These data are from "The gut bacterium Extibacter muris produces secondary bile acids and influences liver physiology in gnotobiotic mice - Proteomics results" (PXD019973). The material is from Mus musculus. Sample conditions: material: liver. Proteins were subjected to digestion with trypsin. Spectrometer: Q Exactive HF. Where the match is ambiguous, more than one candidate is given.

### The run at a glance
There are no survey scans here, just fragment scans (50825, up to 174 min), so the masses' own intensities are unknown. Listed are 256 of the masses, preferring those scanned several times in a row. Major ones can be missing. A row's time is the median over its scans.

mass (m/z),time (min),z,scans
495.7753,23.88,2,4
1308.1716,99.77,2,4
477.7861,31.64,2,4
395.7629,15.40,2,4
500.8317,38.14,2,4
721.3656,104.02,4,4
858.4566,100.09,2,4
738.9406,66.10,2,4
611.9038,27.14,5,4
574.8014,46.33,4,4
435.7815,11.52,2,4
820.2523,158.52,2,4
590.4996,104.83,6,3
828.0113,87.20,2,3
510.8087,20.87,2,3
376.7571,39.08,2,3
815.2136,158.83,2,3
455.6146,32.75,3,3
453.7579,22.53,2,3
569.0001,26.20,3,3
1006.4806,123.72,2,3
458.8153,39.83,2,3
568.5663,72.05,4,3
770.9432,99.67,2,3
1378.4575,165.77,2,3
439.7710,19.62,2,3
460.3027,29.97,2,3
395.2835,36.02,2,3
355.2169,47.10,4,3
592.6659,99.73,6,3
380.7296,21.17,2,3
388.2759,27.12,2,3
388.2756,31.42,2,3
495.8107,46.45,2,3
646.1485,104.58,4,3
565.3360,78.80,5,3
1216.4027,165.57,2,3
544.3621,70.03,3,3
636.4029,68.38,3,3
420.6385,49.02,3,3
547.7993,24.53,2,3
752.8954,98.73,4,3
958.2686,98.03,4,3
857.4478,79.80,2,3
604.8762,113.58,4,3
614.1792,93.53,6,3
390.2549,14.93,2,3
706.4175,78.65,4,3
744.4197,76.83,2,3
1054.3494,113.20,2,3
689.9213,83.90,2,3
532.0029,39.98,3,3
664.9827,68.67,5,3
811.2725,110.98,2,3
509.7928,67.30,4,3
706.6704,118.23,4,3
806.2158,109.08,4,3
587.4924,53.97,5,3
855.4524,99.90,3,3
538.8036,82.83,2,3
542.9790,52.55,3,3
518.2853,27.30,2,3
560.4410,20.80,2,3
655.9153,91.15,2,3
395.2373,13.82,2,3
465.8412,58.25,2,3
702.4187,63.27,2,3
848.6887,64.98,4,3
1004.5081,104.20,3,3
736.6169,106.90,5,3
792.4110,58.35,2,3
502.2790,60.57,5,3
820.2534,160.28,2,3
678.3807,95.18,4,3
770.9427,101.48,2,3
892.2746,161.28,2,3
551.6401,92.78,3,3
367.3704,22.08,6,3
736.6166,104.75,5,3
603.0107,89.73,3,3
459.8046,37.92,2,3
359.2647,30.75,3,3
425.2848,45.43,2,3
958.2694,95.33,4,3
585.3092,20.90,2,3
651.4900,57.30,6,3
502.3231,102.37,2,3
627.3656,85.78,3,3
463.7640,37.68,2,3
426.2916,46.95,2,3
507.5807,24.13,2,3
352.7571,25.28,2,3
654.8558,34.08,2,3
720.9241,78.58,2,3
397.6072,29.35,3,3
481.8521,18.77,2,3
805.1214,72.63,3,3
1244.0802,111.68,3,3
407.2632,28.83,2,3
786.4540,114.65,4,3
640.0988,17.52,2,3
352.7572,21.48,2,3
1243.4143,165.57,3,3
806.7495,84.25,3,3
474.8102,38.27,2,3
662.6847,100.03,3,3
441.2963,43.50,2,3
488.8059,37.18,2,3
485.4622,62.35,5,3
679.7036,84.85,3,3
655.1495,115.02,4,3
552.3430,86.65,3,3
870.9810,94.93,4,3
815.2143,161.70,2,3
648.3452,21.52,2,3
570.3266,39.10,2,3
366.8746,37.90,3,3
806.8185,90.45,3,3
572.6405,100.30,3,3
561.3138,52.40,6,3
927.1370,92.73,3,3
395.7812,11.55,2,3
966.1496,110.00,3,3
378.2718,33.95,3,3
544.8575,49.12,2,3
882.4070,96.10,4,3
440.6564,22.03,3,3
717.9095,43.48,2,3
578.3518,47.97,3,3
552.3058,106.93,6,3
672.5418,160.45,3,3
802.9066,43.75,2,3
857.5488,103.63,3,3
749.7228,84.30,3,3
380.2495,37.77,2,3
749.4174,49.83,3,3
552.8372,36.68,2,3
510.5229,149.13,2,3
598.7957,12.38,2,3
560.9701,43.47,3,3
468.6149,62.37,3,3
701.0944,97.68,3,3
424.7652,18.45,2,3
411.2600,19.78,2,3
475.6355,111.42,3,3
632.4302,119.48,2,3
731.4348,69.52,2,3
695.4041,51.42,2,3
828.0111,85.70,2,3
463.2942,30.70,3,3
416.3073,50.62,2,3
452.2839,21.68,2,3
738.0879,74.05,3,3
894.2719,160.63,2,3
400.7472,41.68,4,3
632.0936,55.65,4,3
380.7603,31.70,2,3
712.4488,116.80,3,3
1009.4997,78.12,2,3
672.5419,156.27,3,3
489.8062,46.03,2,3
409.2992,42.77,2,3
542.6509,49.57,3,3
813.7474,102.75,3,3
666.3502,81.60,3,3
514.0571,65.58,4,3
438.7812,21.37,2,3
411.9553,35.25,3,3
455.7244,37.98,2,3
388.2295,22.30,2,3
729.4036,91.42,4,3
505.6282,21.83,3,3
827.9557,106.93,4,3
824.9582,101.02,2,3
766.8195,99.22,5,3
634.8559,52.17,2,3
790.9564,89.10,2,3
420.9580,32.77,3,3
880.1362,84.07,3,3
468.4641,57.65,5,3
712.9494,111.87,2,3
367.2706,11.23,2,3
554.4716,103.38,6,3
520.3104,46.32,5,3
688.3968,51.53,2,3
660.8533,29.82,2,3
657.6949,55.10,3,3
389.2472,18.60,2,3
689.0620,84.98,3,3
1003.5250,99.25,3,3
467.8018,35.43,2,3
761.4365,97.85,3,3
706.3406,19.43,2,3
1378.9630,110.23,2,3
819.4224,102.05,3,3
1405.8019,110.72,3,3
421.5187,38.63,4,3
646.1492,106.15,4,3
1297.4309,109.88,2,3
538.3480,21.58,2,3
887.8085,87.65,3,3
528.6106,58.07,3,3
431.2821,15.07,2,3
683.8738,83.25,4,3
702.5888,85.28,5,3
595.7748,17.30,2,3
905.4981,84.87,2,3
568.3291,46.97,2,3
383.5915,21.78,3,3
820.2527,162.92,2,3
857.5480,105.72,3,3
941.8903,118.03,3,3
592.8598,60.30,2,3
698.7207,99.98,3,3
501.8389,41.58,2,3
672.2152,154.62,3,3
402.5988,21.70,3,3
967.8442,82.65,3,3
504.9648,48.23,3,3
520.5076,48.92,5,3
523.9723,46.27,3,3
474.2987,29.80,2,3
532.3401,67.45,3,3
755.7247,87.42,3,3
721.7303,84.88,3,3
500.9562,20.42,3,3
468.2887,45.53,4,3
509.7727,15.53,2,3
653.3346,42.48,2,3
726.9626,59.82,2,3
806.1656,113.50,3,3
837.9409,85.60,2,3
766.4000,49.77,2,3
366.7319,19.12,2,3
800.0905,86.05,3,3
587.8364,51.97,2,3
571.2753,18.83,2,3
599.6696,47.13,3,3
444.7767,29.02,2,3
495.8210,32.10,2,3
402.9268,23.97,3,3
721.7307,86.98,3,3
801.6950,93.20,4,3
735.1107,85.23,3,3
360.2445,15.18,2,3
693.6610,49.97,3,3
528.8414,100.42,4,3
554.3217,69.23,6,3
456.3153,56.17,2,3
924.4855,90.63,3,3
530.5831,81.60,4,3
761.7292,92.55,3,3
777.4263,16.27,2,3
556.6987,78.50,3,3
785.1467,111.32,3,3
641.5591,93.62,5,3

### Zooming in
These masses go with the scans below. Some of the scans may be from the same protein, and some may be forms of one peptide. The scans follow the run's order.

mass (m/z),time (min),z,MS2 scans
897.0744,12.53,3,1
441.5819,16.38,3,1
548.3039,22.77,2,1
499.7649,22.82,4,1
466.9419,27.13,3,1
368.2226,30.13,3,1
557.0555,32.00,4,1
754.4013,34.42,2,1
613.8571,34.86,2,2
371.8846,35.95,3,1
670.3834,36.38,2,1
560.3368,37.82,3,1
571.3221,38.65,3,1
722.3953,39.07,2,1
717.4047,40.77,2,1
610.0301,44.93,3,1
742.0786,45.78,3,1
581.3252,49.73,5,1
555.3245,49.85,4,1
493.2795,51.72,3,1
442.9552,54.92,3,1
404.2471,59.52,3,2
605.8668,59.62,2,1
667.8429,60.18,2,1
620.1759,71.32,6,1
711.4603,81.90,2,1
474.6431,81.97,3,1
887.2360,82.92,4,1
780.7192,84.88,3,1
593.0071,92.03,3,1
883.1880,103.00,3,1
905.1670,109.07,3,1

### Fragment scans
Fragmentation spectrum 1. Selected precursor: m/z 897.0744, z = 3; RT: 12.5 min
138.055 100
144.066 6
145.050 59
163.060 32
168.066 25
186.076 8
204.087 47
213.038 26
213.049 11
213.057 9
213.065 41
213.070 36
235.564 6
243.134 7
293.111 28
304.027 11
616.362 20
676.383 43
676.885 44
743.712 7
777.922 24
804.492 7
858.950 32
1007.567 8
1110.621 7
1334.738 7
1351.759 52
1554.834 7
Ion assignments: nothing assigned
Plausible peptides: no confident match

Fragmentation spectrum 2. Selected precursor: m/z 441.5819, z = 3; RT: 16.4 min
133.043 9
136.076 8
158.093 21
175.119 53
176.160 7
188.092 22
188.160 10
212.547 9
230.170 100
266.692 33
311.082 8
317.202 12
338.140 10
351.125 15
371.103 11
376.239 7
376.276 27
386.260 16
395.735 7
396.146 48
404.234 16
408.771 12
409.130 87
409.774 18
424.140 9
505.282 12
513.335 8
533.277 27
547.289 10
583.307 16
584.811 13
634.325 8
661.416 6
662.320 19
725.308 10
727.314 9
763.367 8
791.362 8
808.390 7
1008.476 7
Ion assignments: {"230.170": "intact tag", "175.119": "y1", "266.692": "y2^2", "533.277": "b3", "158.093": "y1-NH3", "662.320": "b4", "404.234": "b2", "317.202": "b1", "505.282": "a3", "791.362": "b5", "763.367": "a5", "634.325": "a4", "376.239": "a2", "395.735": "y4^2", "661.416": "y3"}
Plausible peptides:
1) (+229.16)-SSEEEK(+229.16)R (high, 99%)
Source protein: Sorbin and SH3 domain-containing protein 2 (Sorbs2, Q3UTJ2)

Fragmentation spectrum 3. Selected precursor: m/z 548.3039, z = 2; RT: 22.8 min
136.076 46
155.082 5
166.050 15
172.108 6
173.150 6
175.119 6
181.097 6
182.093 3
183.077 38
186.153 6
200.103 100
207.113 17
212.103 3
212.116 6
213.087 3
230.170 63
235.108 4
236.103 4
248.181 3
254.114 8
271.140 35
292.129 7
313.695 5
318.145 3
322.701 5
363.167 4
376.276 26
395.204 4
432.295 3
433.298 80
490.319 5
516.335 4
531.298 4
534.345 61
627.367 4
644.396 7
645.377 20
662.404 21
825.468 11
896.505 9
Ion assignments: {"200.103": "b2", "433.298": "y2", "230.170": "intact tag", "534.345": "y3", "136.076": "imm(Y)", "183.077": "b2-NH3", "271.140": "b3", "376.276": "y1", "662.404": "y4", "645.377": "y4-NH3", "207.113": "internal AY-CO", "825.468": "y5", "896.505": "y6", "254.114": "b3-NH3", "644.396": "y4-H2O", "292.129": "internal YQ", "172.108": "a2", "322.701": "y4-H2O^2", "235.108": "internal AY", "363.167": "internal QAY", "516.335": "y3-H2O", "182.093": "b2-H2O"}
Plausible peptides:
1) AQAYQTGK(+229.16) (high, 99%)
Source protein: Endoplasmin (Hsp90b1, P08113)

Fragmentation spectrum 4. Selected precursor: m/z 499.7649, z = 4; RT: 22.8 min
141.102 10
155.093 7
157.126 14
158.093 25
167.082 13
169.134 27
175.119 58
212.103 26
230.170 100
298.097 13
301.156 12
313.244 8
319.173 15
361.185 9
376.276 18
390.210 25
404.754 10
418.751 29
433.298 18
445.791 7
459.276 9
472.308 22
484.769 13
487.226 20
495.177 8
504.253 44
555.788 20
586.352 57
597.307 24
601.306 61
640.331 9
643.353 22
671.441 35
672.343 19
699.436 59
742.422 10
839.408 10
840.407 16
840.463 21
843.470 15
Ion assignments: {"230.170": "intact tag", "601.306": "y6", "699.436": "b4", "175.119": "y1", "586.352": "b3", "504.253": "y5", "671.441": "a4", "418.751": "b5^2", "212.103": "internal PN", "390.210": "y4", "158.093": "y1-NH3", "597.307": "b8-H2O^2", "472.308": "b2", "487.226": "y5-NH3", "555.788": "b7^2", "672.343": "y7", "319.173": "y3", "298.097": "internal HC(+57.02)", "301.156": "y6^2"}
Plausible peptides:
1) K(+229.16)NNIHC(+57.02)NTIAPNAGSR (fairly high, 90%)
2) (+229.16)-KNNIHC(+57.02)NTIAPNAGSR (very low, 5%)
The peaks do not settle the modification site.
Source protein: Peroxisomal multifunctional enzyme type 2 (Hsd17b4, P51660)

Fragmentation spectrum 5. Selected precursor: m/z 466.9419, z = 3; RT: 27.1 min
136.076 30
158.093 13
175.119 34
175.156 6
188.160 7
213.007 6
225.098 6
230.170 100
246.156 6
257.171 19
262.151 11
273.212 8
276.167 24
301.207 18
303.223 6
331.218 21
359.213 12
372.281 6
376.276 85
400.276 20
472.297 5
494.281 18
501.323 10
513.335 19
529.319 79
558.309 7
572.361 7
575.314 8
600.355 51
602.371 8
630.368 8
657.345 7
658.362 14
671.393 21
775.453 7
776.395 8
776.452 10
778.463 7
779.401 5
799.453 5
Ion assignments: {"230.170": "intact tag", "376.276": "y1", "529.319": "b3", "600.355": "b4", "671.393": "b5", "400.276": "b2", "513.335": "y2", "257.171": "y2^2", "301.207": "b1", "501.323": "a3", "273.212": "a1", "572.361": "a4", "372.281": "a2", "225.098": "internal SH", "799.453": "b6"}
Plausible peptides:
1) (+229.16)-AVEAAQSHK(+229.16) (high, 99%)
Source protein: Alanine aminotransferase 2 (Gpt2, Q8BGT5)

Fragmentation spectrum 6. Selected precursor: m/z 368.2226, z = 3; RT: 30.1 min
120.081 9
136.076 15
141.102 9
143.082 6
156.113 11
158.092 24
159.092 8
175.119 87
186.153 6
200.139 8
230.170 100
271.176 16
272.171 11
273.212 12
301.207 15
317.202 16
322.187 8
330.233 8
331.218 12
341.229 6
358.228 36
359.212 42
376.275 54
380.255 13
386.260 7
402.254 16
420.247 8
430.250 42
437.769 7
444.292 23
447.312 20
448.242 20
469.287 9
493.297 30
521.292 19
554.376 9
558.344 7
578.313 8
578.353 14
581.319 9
Ion assignments: {"230.170": "intact tag", "175.119": "y1", "358.228": "b2", "493.297": "a3", "158.092": "y1-NH3", "444.292": "y4", "521.292": "b3", "271.176": "y2-NH3", "301.207": "b1", "136.076": "imm(Y)", "273.212": "a1", "330.233": "a2"}
Plausible peptides:
1) (+229.16)-AGYHGVLR as its M+1 isotope (fairly high, 90%)
Source protein: Alpha-tocopherol transfer protein (Ttpa, Q8BWP5)

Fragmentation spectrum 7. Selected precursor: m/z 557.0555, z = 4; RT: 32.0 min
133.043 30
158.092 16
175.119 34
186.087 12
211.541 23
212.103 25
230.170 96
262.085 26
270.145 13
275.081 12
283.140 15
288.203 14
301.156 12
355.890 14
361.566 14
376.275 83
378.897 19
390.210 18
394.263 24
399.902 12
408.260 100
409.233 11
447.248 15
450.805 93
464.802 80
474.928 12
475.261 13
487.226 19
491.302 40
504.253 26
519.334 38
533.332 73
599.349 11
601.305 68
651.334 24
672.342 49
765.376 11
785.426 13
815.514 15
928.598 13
Against scan 4, this peptide measures about 229.16 Da heavier. Shared peaks include that scan's y1, y4, y5, y6, y6^2 and y7. Moved by the same mass, divided by the ion's charge: scan 4's b3 to 815.514, b4 to 928.598, b5^2 to 533.332.
Ion assignments: {"408.260": "b3^2", "230.170": "intact tag", "464.802": "b4^2", "533.332": "b5^2", "601.305": "y6", "672.342": "y7", "175.119": "y1", "133.043": "imm(C(cam))", "504.253": "y5", "212.103": "internal PN", "487.226": "y5-NH3", "390.210": "y4", "158.092": "y1-NH3", "283.140": "internal APN", "815.514": "b3", "447.248": "b7^3", "355.890": "b5^3", "785.426": "y8", "928.598": "b4", "275.081": "internal C(+57.02)N", "301.156": "y6^2", "186.087": "internal NA", "409.233": "b6^3"}
Plausible peptides:
1) (+229.16)-K(+229.16)NNIHC(+57.02)NTIAPNAGSR (high, 99%)
Source protein: Peroxisomal multifunctional enzyme type 2 (Hsd17b4, P51660)

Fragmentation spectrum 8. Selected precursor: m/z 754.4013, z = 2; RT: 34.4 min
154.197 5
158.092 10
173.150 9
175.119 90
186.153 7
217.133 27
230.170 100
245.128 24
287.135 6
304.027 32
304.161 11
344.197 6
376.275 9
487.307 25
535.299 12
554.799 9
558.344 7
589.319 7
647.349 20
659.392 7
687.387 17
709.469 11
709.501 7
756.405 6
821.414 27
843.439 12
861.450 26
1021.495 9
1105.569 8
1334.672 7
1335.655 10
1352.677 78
Ion assignments: {"230.170": "intact tag", "175.119": "y1", "217.133": "internal PF-CO", "821.414": "y7", "861.450": "b6", "487.307": "b2", "245.128": "internal PF", "647.349": "y5", "687.387": "b4", "843.439": "b6-H2O", "304.161": "y2", "158.092": "y1-NH3", "1021.495": "y9", "1105.569": "b8", "558.344": "b3", "659.392": "a4", "756.405": "b5-H2O", "344.197": "internal PFV", "287.135": "y2-NH3"}
Plausible peptides:
1) (+229.16)-KEAESSPFVER (medium, 65%)
2) K(+229.16)EAESSPFVER (very low, 30%)
The peaks do not settle the modification site.
Source protein: Endoplasmin (Hsp90b1, P08113)

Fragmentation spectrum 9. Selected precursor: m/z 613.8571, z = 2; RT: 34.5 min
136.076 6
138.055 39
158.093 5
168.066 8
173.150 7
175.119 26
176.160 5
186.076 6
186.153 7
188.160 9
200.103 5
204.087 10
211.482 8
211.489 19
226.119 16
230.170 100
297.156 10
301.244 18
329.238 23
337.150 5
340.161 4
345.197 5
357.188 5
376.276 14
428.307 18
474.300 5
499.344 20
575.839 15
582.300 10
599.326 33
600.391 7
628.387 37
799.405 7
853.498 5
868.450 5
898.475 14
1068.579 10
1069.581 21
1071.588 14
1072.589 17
Ion assignments: {"230.170": "intact tag", "628.387": "b4", "599.326": "y5", "175.119": "y1", "329.238": "b1", "499.344": "b3", "301.244": "a1", "428.307": "b2", "898.475": "y8", "297.156": "internal PQA", "582.300": "y5-NH3", "600.391": "a4", "799.405": "y7", "158.093": "y1-NH3", "357.188": "y3-NH3", "853.498": "b6"}
Plausible peptides:
1) (+229.16)-VVAEPQAQR (high, 99%)
Source protein: La-related protein 4B (Larp4b, Q6A0A2)

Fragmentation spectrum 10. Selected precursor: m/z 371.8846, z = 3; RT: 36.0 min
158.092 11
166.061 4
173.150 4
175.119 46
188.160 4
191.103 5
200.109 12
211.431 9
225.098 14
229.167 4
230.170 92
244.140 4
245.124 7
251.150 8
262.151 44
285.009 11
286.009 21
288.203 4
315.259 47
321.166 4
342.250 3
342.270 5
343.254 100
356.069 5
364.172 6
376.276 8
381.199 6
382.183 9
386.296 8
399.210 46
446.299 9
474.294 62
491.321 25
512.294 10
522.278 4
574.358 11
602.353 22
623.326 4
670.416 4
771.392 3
Ion assignments: {"343.254": "b1", "230.170": "intact tag", "474.294": "b2", "315.259": "a1", "175.119": "y1", "399.210": "y3", "262.151": "y2", "602.353": "b3", "225.098": "internal HS", "200.109": "y3^2", "574.358": "a3", "158.092": "y1-NH3", "512.294": "y4", "446.299": "a2", "382.183": "y3-NH3", "251.150": "internal IH", "245.124": "y2-NH3", "381.199": "y3-H2O", "191.103": "y3-H2O^2", "623.326": "y5-NH3", "244.140": "y2-H2O", "771.392": "y6"}
Plausible peptides:
1) (+229.16)-IMQIHSR (high, 99%)
Source protein: 26S proteasome regulatory subunit 6A (Psmc3, O88685)

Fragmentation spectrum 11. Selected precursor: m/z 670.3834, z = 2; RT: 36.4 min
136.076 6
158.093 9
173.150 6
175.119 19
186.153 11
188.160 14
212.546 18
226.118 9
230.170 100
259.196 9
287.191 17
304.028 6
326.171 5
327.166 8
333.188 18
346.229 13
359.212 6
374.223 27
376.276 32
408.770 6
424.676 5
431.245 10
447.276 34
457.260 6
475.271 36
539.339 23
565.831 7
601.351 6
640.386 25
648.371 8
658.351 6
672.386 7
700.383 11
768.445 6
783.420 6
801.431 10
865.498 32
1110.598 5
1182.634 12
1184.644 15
Ion assignments: {"230.170": "intact tag", "475.271": "b3", "447.276": "a3", "865.498": "y5", "376.276": "y1", "374.223": "b2", "640.386": "y3", "539.339": "y2", "287.191": "b1", "346.229": "a2", "700.383": "b5", "801.431": "b6", "226.118": "internal PQ", "259.196": "a1", "327.166": "internal TPQ", "672.386": "a5", "136.076": "imm(Y)", "457.260": "b3-H2O", "783.420": "b6-H2O", "768.445": "y4"}
Plausible peptides:
1) (+229.16)-GSTPQTYK(+229.16) (high, 99%)
Source protein: Immunoglobulin heavy constant mu (Ighm, P01872)

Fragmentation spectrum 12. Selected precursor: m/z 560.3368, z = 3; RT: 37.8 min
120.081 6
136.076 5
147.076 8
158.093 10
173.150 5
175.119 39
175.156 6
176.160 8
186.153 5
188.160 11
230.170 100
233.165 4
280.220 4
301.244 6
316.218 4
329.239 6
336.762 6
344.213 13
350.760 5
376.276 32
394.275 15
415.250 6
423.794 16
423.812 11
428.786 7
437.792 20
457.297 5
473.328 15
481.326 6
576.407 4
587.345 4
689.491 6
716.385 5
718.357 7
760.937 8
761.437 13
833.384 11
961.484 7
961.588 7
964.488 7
Ion assignments: {"230.170": "intact tag", "376.276": "y1", "344.213": "b1", "833.384": "b6", "423.812": "y3^2", "718.357": "b5", "481.326": "y4^2", "415.250": "b2", "316.218": "a1"}
Plausible peptides:
1) (+229.16)-NATSDDIK(+229.16)K(+229.16) (high, 99%)
Source protein: DnaJ homolog subfamily C member 5 (Dnajc5, P60904)

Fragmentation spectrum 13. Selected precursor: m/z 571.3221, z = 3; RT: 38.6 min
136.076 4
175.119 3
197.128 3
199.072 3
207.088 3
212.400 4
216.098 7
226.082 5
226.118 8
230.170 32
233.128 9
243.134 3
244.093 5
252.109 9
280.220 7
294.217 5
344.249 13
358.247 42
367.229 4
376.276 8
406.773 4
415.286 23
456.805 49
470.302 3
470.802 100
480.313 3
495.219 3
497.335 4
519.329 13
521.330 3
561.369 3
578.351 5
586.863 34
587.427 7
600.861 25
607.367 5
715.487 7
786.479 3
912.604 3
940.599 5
Ion assignments: {"470.802": "b4^2", "358.247": "b2^2", "230.170": "intact tag", "600.861": "b6^2", "519.329": "b5^2", "252.109": "internal HN", "226.118": "internal QP", "587.427": "b1", "216.098": "internal NE-CO", "715.487": "b2", "940.599": "b4", "226.082": "internal NE-H2O", "294.217": "b1^2", "244.093": "internal NE", "136.076": "imm(Y)", "406.773": "b3^2", "243.134": "y2-H2O", "912.604": "a4", "495.219": "y4-NH3"}
Plausible peptides:
1) (+229.16)-K(+229.16)QPQPYHNEL (high, 99%)
Source protein: Carboxylesterase 1F (Ces1f, Q91WU0)

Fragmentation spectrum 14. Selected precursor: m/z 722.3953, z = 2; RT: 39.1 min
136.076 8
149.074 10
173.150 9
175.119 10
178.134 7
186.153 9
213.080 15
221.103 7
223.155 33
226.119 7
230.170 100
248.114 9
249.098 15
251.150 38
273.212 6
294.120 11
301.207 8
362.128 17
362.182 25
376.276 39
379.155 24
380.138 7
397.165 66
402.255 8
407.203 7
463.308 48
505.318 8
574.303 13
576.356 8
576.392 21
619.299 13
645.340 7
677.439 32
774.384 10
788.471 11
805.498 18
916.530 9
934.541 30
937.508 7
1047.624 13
Ion assignments: {"230.170": "intact tag", "397.165": "b3", "463.308": "y2", "376.276": "y1", "251.150": "internal HL", "223.155": "internal HL-CO", "677.439": "y4", "934.541": "y6", "379.155": "b3-H2O", "576.392": "y3", "805.498": "y5", "1047.624": "y7", "788.471": "y5-NH3", "916.530": "y6-H2O", "380.138": "b3-NH3"}
Plausible peptides:
1) MQHLEQTLSK(+229.16) (high, 99%)
Source protein: Alpha-1-antitrypsin 1-1 (Serpina1a, P07758) (or a close relative)

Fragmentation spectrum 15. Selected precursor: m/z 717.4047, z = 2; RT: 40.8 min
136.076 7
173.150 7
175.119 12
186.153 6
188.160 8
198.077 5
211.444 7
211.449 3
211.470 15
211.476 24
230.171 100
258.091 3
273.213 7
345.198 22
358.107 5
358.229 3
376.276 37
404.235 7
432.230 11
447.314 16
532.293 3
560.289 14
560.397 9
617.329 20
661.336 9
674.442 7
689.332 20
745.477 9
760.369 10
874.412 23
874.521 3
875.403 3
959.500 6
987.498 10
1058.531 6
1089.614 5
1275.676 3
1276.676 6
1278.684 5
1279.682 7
Ion assignments: {"230.171": "intact tag", "376.276": "y1", "874.412": "b6", "345.198": "b1", "689.332": "b4", "447.314": "y2", "560.289": "b3", "432.230": "b2", "987.498": "b7", "760.369": "b5", "661.336": "a4", "745.477": "y5", "560.397": "y3", "404.235": "a2", "674.442": "y4", "959.500": "a7", "1058.531": "b8", "1089.614": "y8", "532.293": "a3", "874.521": "y6"}
Plausible peptides:
1) (+229.16)-DSQEANLAK(+229.16) (high, 99%)
Source protein: Emopamil-binding protein-like (Ebpl, Q9D0P0)

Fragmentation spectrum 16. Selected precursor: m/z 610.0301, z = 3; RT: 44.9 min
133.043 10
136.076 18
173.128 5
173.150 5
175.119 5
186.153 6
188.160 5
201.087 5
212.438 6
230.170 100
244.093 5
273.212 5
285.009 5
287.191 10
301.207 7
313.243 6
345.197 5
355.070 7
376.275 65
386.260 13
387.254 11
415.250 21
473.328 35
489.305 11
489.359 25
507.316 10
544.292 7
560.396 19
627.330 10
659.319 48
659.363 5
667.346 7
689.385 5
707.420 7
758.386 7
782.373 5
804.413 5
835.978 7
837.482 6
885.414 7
Ion assignments: {"230.170": "intact tag", "376.275": "y1", "473.328": "y2", "415.250": "b2", "387.254": "a2", "627.330": "b4", "287.191": "b1", "885.414": "b6", "707.420": "y8^2"}
Plausible peptides:
1) (+229.16)-GQPDEELK(+229.16)PK(+229.16) (high, 99%)
Source protein: Tyrosine--tRNA ligase, cytoplasmic (Yars1, Q91WQ3)

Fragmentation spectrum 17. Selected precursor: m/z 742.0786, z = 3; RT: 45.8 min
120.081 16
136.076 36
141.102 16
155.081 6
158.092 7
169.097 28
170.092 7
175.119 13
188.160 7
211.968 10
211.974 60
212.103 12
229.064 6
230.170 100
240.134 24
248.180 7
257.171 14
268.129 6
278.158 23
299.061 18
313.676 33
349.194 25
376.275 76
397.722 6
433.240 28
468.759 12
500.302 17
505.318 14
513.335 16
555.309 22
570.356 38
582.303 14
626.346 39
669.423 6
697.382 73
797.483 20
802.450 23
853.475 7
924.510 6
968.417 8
Ion assignments: {"230.170": "intact tag", "376.275": "y1", "697.382": "b5", "626.346": "b4", "570.356": "y3", "313.676": "b4^2", "169.097": "internal AP", "433.240": "b7^2", "349.194": "b5^2", "240.134": "internal AAP", "278.158": "b3^2", "555.309": "b3", "797.483": "y6", "120.081": "imm(F)", "141.102": "internal AP-CO", "513.335": "y2", "582.303": "b11-H2O^2", "257.171": "y2^2", "468.759": "b8^2", "669.423": "y4", "397.722": "b6^2"}
Plausible peptides:
1) (+229.16)-TSHAAPAATSGFVGAVGHK(+229.16) (high, 99%)
Source protein: Peroxisomal multifunctional enzyme type 2 (Hsd17b4, P51660)

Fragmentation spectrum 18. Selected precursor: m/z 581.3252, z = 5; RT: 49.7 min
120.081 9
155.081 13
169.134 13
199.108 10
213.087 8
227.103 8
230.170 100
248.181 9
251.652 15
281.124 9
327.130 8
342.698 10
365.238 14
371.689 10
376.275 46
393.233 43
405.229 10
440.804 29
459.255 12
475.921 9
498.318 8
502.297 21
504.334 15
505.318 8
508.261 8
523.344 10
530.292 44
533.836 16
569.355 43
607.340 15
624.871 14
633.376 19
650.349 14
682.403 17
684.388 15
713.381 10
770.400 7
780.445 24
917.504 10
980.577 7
Ion assignments: {"230.170": "intact tag", "376.275": "y1", "530.292": "b2", "569.355": "y6^2", "393.233": "b1", "440.804": "y3^2", "502.297": "a2", "682.403": "y8^2", "533.836": "y5^2", "684.388": "internal PDK(+229.16)N", "607.340": "b6^2", "365.238": "a1", "624.871": "y7-H2O^2", "371.689": "b4^2", "405.229": "b6^3", "713.381": "b8^2", "199.108": "internal PE-CO", "523.344": "y2", "120.081": "imm(F)", "475.921": "b8^3", "327.130": "internal NPD", "498.318": "y4^2", "213.087": "internal PD", "227.103": "internal PE", "770.400": "b9^2"}
Plausible peptides:
1) (+229.16)-YHPDK(+229.16)NPDNPEAADK(+229.16)FK(+229.16) (high, 99%)
Source protein: DnaJ homolog subfamily C member 5 (Dnajc5, P60904)

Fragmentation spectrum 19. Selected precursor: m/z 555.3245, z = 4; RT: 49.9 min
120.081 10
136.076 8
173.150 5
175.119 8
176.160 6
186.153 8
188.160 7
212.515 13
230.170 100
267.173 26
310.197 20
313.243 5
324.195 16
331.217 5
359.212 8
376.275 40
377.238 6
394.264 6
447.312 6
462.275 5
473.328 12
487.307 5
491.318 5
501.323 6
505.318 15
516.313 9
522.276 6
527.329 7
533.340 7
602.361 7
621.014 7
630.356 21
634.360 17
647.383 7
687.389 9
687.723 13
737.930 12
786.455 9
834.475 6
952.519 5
Ion assignments: {"230.170": "intact tag", "376.275": "y1", "267.173": "b2^2", "630.356": "b3-NH3", "634.360": "y3", "324.195": "b3^2", "505.318": "y2", "737.930": "y9^2", "120.081": "imm(F)", "516.313": "b2-NH3", "786.455": "y10^2", "647.383": "b3", "533.340": "b2", "377.238": "b1", "834.475": "y5", "462.275": "b8^3", "487.307": "y2-H2O"}
Plausible peptides:
1) (+229.16)-FRNPPGK(+229.16)ESLEEK(+229.16) (high, 99%)
Source protein: Cell cycle control protein 50A (Tmem30a, Q8VEK0)

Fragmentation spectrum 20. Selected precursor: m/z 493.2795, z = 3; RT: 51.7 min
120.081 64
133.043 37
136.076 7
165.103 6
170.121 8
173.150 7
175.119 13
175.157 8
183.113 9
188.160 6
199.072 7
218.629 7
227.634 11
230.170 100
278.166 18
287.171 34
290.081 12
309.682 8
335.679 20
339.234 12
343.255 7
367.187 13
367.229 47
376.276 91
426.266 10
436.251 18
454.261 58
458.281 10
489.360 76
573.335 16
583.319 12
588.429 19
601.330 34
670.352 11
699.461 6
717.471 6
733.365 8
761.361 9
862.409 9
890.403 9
Ion assignments: {"230.170": "intact tag", "376.276": "y1", "489.360": "y2", "120.081": "imm(F)", "454.261": "b2", "367.229": "b1", "133.043": "imm(C(cam))", "601.330": "b3", "588.429": "y3", "436.251": "b2-H2O", "573.335": "a3", "339.234": "a1", "583.319": "b3-H2O", "290.081": "internal C(+57.02)E", "227.634": "b2^2", "426.266": "a2", "890.403": "b5", "862.409": "a5", "761.361": "b4", "733.365": "a4", "218.629": "b2-H2O^2", "717.471": "y4", "699.461": "y4-H2O"}
Plausible peptides:
1) (+229.16)-HSFC(+57.02)EVLK(+229.16) (high, 99%)
Source protein: NADH-ubiquinone oxidoreductase 75 kDa subunit, mitochondrial (Ndufs1, Q91VD9)

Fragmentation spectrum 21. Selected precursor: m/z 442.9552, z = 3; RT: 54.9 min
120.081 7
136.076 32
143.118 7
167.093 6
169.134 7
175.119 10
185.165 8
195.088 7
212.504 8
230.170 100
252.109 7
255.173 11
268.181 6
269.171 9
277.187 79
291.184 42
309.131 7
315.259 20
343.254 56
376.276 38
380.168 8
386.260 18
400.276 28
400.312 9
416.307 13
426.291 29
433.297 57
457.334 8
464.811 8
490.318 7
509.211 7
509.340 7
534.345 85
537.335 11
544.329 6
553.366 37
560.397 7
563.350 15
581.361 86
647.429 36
Ion assignments: {"230.170": "intact tag", "581.361": "b3", "534.345": "y3", "433.297": "y2", "343.254": "b1", "291.184": "b3^2", "376.276": "y1", "553.366": "a3", "647.429": "y4", "426.291": "b2-H2O", "315.259": "a1", "563.350": "b3-H2O", "416.307": "a2"}
Plausible peptides:
1) (+229.16)-LTHVLTGK(+229.16) (high, 99%)
Source protein: Stromal cell-derived factor 2-like protein 1 (Sdf2l1, Q9ESP1)

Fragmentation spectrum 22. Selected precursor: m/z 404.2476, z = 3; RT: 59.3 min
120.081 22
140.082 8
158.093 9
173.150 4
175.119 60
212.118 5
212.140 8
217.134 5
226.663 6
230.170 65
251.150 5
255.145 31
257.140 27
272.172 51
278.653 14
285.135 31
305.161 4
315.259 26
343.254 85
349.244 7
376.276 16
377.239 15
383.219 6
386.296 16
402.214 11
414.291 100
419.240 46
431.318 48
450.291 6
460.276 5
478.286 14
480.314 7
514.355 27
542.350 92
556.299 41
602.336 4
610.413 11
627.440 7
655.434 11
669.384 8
Ion assignments: {"414.291": "b2", "542.350": "b3", "343.254": "b1", "230.170": "intact tag", "175.119": "y1", "272.172": "y2", "419.240": "y3", "556.299": "y4", "285.135": "internal HF", "255.145": "y2-NH3", "514.355": "a3", "257.140": "internal HF-CO", "315.259": "a1", "120.081": "imm(F)", "386.296": "a2", "278.653": "y4^2", "402.214": "y3-NH3", "655.434": "b4", "158.093": "y1-NH3", "669.384": "y5", "627.440": "a4", "251.150": "internal IH"}
Plausible peptides:
1) (+229.16)-LAQIHFPR (high, 99%)
Source protein: Alpha-1-antitrypsin 1-1 (Serpina1a, P07758) (or a close relative)

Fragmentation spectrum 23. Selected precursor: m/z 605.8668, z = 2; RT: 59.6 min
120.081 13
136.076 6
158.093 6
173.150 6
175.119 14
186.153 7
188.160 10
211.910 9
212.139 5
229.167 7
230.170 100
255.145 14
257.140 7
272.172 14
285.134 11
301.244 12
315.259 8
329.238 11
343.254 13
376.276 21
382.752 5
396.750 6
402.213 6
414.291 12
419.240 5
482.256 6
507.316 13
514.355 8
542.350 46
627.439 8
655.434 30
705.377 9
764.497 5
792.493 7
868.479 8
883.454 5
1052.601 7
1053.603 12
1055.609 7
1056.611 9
The same neutral mass as scan 22, in a different charge state and at about the same time. The peaks in common include that scan's b1, b2, b3, b4, y1, y2 and y3.
Ion assignments: {"230.170": "intact tag", "542.350": "b3", "655.434": "b4", "175.119": "y1", "255.145": "y2-NH3", "272.172": "y2", "120.081": "imm(F)", "343.254": "b1", "414.291": "b2", "285.134": "internal HF", "514.355": "a3", "868.479": "y7", "627.439": "a4", "315.259": "a1", "792.493": "b5", "257.140": "internal HF-CO", "158.093": "y1-NH3", "396.750": "b5^2", "402.213": "y3-NH3", "419.240": "y3", "764.497": "a5"}
Plausible peptides:
1) (+229.16)-LAQIHFPR (high, 99%)
Source protein: Alpha-1-antitrypsin 1-1 (Serpina1a, P07758) (or a close relative)

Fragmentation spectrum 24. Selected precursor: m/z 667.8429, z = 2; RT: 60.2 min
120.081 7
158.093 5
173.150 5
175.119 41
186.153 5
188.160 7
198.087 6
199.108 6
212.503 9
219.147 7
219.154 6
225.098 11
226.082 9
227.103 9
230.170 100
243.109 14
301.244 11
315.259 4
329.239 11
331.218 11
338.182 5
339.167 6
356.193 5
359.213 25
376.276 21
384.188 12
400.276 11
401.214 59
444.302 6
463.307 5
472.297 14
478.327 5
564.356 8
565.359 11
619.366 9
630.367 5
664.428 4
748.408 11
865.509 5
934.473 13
Ion assignments: {"230.170": "intact tag", "401.214": "y3", "175.119": "y1", "359.213": "b1", "472.297": "b2", "934.473": "b6", "384.188": "y3-NH3", "331.218": "a1", "748.408": "b4", "227.103": "internal PE", "619.366": "b3", "120.081": "imm(F)", "444.302": "a2", "199.108": "internal PE-CO", "158.093": "y1-NH3"}
Plausible peptides:
1) (+229.16)-ELFEADPER (high, 99%)
Source protein: Glucose-6-phosphate isomerase (Gpi, P06745)

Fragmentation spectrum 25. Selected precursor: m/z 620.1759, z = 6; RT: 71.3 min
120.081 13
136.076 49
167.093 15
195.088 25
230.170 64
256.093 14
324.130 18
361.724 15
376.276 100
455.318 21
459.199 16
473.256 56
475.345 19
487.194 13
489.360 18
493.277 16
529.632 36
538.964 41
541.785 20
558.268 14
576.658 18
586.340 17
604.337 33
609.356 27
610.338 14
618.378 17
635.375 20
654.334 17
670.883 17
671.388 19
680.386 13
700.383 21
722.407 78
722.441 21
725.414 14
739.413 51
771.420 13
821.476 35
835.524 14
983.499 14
Ion assignments: {"376.276": "y1", "722.407": "y4", "230.170": "intact tag", "473.256": "b3", "739.413": "b10^2", "136.076": "imm(Y)", "538.964": "b11^3", "821.476": "y5", "195.088": "internal GH", "700.383": "b5", "635.375": "y3", "475.345": "y2", "671.388": "b9^2 iso1", "576.658": "b12^3", "324.130": "internal EGH", "670.883": "b9^2", "586.340": "b4", "654.334": "y9^2", "493.277": "b10^3", "167.093": "internal GH-CO", "610.338": "b13^3", "983.499": "b8", "771.420": "b6", "487.194": "internal YEGH", "680.386": "b15^3"}
Plausible peptides:
1) (+229.16)-GADINAPDK(+229.16)HHITPLLSAVYEGHVSC(+57.02)VK(+229.16) (high, 99%)
Source protein: Myotrophin (Mtpn, P62774)

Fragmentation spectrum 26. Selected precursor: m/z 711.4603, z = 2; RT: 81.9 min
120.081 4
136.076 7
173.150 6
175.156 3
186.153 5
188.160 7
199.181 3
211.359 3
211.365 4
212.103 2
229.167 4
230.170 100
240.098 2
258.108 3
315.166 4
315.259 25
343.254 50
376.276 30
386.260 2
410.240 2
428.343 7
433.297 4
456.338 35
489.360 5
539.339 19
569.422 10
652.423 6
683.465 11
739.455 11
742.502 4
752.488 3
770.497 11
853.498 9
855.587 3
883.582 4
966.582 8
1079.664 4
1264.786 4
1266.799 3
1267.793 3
Ion assignments: {"230.170": "intact tag", "343.254": "b1", "456.338": "b2", "376.276": "y1", "315.259": "a1", "539.339": "y2", "770.497": "b5", "683.465": "b4", "739.455": "y4", "569.422": "b3", "853.498": "y5", "966.582": "y6", "428.343": "a2", "136.076": "imm(Y)", "652.423": "y3", "1079.664": "y7", "315.166": "internal INS", "883.582": "b6", "742.502": "a5", "752.488": "b5-H2O", "855.587": "a6"}
Plausible peptides:
1) (+229.16)-LIINSLYK(+229.16) (high, 99%)
Source protein: Endoplasmin (Hsp90b1, P08113)

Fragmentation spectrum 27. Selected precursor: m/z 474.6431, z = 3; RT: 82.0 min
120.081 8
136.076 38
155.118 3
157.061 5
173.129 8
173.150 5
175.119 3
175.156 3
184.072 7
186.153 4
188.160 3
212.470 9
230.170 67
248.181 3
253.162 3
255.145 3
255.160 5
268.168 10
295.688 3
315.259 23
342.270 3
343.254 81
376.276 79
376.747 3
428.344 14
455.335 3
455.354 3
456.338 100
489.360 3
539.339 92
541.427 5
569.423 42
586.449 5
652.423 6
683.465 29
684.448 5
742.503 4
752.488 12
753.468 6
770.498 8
Same neutral mass as scan 26, in a different charge state and at about the same time. The peaks in common include scan 26's b1, b2, b3, b4, b5, y1, y2 and y3.
Ion assignments: {"456.338": "b2", "539.339": "y2", "343.254": "b1", "376.276": "y1", "230.170": "intact tag", "569.423": "b3", "136.076": "imm(Y)", "683.465": "b4", "315.259": "a1", "428.344": "a2", "752.488": "b5-H2O", "770.498": "b5", "753.468": "b5-NH3", "652.423": "y3", "541.427": "a3", "742.503": "a5"}
Plausible peptides:
1) (+229.16)-LIINSLYK(+229.16) (high, 99%)
Source protein: Endoplasmin (Hsp90b1, P08113)

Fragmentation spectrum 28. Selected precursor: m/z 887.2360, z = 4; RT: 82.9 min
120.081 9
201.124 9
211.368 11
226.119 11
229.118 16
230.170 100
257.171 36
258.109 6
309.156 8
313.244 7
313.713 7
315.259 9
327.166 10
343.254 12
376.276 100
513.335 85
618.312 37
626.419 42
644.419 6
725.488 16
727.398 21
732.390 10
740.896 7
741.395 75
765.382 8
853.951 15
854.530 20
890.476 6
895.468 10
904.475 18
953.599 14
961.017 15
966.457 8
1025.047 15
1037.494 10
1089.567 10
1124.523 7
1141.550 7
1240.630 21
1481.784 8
Ion assignments: {"376.276": "y1", "230.170": "intact tag", "513.335": "y2", "741.395": "b9^2", "626.419": "y3", "618.312": "b3", "257.171": "y2^2", "1240.630": "b19^2", "854.530": "y5", "904.475": "b12^2", "725.488": "y4", "229.118": "internal VE", "1025.047": "b14^2", "853.951": "b11^2", "961.017": "b13^2", "953.599": "y6", "343.254": "b1", "226.119": "internal PQ", "1089.567": "b15^2", "327.166": "internal PQT", "895.468": "b12-H2O^2", "1037.494": "b7", "732.390": "b9-H2O^2", "120.081": "imm(F)", "315.259": "a1", "201.124": "internal VE-CO", "309.156": "internal PQT-H2O", "966.457": "b6", "1481.784": "b9", "765.382": "b4", "313.713": "y3^2", "1124.523": "b8", "258.109": "internal QE"}
Plausible peptides:
1) (+229.16)-IC(+57.02)DFSNASK(+229.16)PQTIQESTGGIVEVLHK(+229.16) (high, 99%)
Source protein: Peroxisomal multifunctional enzyme type 2 (Hsd17b4, P51660)

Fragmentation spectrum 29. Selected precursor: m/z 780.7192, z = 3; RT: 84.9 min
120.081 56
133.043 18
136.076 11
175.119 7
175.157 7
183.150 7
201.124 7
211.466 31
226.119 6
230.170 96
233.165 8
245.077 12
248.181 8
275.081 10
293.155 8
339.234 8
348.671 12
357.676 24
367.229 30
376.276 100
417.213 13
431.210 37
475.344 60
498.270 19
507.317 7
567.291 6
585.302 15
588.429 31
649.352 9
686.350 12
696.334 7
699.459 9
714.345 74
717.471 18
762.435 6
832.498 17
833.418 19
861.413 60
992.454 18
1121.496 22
Ion assignments: {"376.276": "y1", "230.170": "intact tag", "714.345": "b4", "475.344": "y2", "861.413": "b5", "120.081": "imm(F)", "431.210": "b5^2", "588.429": "y3", "367.229": "b1", "357.676": "b4^2", "1121.496": "b7", "498.270": "b2", "833.418": "a5", "133.043": "imm(C(cam))", "992.454": "b6", "717.471": "y4", "832.498": "y5", "585.302": "b3", "686.350": "a4", "348.671": "b4-H2O^2", "245.077": "internal DE", "275.081": "internal C(+57.02)N", "699.459": "y4-H2O", "339.234": "a1", "293.155": "b3^2", "696.334": "b4-H2O", "567.291": "b3-H2O"}
Plausible peptides:
1) (+229.16)-HMSEFMEC(+57.02)NLDELVK(+229.16) (high, 99%)
Source protein: Proteasome subunit alpha type-1 (Psma1, Q9R1P4)

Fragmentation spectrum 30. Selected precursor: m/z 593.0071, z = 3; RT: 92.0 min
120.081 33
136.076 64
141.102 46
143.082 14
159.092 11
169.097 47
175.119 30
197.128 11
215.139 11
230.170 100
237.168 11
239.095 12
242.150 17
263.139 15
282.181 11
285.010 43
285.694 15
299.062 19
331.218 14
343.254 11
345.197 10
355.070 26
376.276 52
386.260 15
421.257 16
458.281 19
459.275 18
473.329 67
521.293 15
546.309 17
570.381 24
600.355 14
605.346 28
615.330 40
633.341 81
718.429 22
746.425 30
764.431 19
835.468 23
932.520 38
Ion assignments: {"230.170": "intact tag", "633.341": "b4", "615.330": "b4-H2O", "932.520": "y8", "120.081": "imm(F)", "746.425": "b5", "175.119": "y1", "605.346": "a4", "835.468": "y7", "718.429": "a5", "764.431": "y6", "459.275": "b2", "546.309": "b3", "421.257": "y3", "331.218": "b1", "282.181": "internal PAL"}
Plausible peptides:
1) (+229.16)-TQSSLVPALTEFVR (high, 99%)
Source protein: Protein CutA (Cuta, Q9CQ89)

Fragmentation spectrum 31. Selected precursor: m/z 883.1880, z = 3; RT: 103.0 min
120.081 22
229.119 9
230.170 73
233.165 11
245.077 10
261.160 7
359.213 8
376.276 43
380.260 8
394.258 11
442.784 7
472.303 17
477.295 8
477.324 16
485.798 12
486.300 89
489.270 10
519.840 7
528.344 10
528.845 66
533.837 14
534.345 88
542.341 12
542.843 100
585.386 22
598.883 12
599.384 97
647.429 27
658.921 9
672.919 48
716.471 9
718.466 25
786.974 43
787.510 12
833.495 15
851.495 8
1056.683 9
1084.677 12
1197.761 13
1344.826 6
Ion assignments: {"542.843": "b6^2", "599.384": "b7^2", "486.300": "b5^2", "534.345": "y3", "230.170": "intact tag", "672.919": "b8^2", "376.276": "y1", "786.974": "b10^2", "647.429": "y4", "718.466": "y5", "120.081": "imm(F)", "477.324": "y2", "833.495": "y6", "533.837": "b6-H2O^2", "1197.761": "b7", "787.510": "b3", "1084.677": "b6", "233.165": "internal IF-CO", "394.258": "b3^2", "245.077": "internal DE", "489.270": "internal IFID", "229.119": "internal ID", "1056.683": "a6", "716.471": "b2", "477.295": "b5-H2O^2", "851.495": "b11^2", "359.213": "b1", "442.784": "b4^2", "261.160": "internal IF", "1344.826": "b8"}
Plausible peptides:
1) (+229.16)-EK(+229.16)APSIIFIDELDAIGTK(+229.16) (high, 99%)
Source protein: 26S proteasome regulatory subunit 6A (Psmc3, O88685)

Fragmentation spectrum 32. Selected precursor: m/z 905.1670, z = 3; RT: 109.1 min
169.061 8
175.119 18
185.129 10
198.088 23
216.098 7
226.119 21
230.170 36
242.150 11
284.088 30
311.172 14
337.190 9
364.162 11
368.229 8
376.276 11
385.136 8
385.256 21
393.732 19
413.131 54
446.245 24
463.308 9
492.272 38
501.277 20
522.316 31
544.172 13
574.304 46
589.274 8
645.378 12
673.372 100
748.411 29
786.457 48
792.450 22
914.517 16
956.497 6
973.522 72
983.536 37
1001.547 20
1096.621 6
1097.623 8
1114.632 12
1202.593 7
Ion assignments: nothing assigned
Plausible peptides: unassigned

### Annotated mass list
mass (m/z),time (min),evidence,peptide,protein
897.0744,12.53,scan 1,not assigned,-
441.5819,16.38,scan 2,(+229.16)-SSEEEK(+229.16)R,Sorbs2
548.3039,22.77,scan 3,AQAYQTGK(+229.16),Hsp90b1
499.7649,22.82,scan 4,K(+229.16)NNIHC(+57.02)NTIAPNAGSR (site uncertain),Hsd17b4
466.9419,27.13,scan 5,(+229.16)-AVEAAQSHK(+229.16),Gpt2
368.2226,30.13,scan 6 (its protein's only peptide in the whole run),(+229.16)-AGYHGVLR as its M+1 isotope,Ttpa (rests on one peptide)
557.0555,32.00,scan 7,(+229.16)-K(+229.16)NNIHC(+57.02)NTIAPNAGSR,Hsd17b4
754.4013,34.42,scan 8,(+229.16)-KEAESSPFVER (site uncertain),Hsp90b1
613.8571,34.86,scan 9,(+229.16)-VVAEPQAQR,Larp4b
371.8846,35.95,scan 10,(+229.16)-IMQIHSR,Psmc3
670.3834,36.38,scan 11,(+229.16)-GSTPQTYK(+229.16),Ighm
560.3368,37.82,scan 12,(+229.16)-NATSDDIK(+229.16)K(+229.16),Dnajc5
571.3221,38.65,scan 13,(+229.16)-K(+229.16)QPQPYHNEL,Ces1f
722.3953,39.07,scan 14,MQHLEQTLSK(+229.16),Serpina1a (or a close relative)
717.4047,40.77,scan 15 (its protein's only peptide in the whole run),(+229.16)-DSQEANLAK(+229.16),Ebpl (rests on one peptide)
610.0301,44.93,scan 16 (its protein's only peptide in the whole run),(+229.16)-GQPDEELK(+229.16)PK(+229.16),Yars1 (rests on one peptide)
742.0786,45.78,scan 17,(+229.16)-TSHAAPAATSGFVGAVGHK(+229.16),Hsd17b4
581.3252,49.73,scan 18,(+229.16)-YHPDK(+229.16)NPDNPEAADK(+229.16)FK(+229.16),Dnajc5
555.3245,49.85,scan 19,(+229.16)-FRNPPGK(+229.16)ESLEEK(+229.16),Tmem30a
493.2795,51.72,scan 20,(+229.16)-HSFC(+57.02)EVLK(+229.16),Ndufs1
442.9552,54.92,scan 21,(+229.16)-LTHVLTGK(+229.16),Sdf2l1
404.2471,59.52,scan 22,(+229.16)-LAQIHFPR,Serpina1a (or a close relative)
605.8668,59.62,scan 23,(+229.16)-LAQIHFPR,Serpina1a (or a close relative)
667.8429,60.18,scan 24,(+229.16)-ELFEADPER,Gpi
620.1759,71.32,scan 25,(+229.16)-GADINAPDK(+229.16)HHITPLLSAVYEGHVSC(+57.02)VK(+229.16),Mtpn
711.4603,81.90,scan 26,(+229.16)-LIINSLYK(+229.16),Hsp90b1
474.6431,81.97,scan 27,(+229.16)-LIINSLYK(+229.16),Hsp90b1
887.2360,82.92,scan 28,(+229.16)-IC(+57.02)DFSNASK(+229.16)PQTIQESTGGIVEVLHK(+229.16),Hsd17b4
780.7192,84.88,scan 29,(+229.16)-HMSEFMEC(+57.02)NLDELVK(+229.16),Psma1
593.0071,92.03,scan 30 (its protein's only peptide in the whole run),(+229.16)-TQSSLVPALTEFVR,Cuta (rests on one peptide)
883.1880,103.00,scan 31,(+229.16)-EK(+229.16)APSIIFIDELDAIGTK(+229.16),Psmc3
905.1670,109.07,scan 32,not assigned,-

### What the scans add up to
- Scans 3, 8, 26 and 27: 3 peptides of Endoplasmin (Hsp90b1, P08113). These scans cover residues 88-95, 547-557 and 664-671 of its 802 residues.
- Scans 4, 7, 17 and 28: 3 peptides of Peroxisomal multifunctional enzyme type 2 (Hsd17b4, P51660). These scans cover residues 184-199, 276-301 and 312-330 of its 735 residues.
- Scans 10 and 31: 2 peptides of 26S proteasome regulatory subunit 6A (Psmc3, O88685). These scans cover residues 280-297 and 368-374 of its 442 residues.
- Scans 12 and 18: 2 peptides of DnaJ homolog subfamily C member 5 (Dnajc5, P60904). These scans cover residues 25-33 and 42-58 of its 198 residues.
- Scans 14, 22 and 23: 2 peptides of Alpha-1-antitrypsin 1-1 (Serpina1a, P07758). These scans cover residues 278-287 and 301-308 of its 413 residues. Each could also come from a close relative.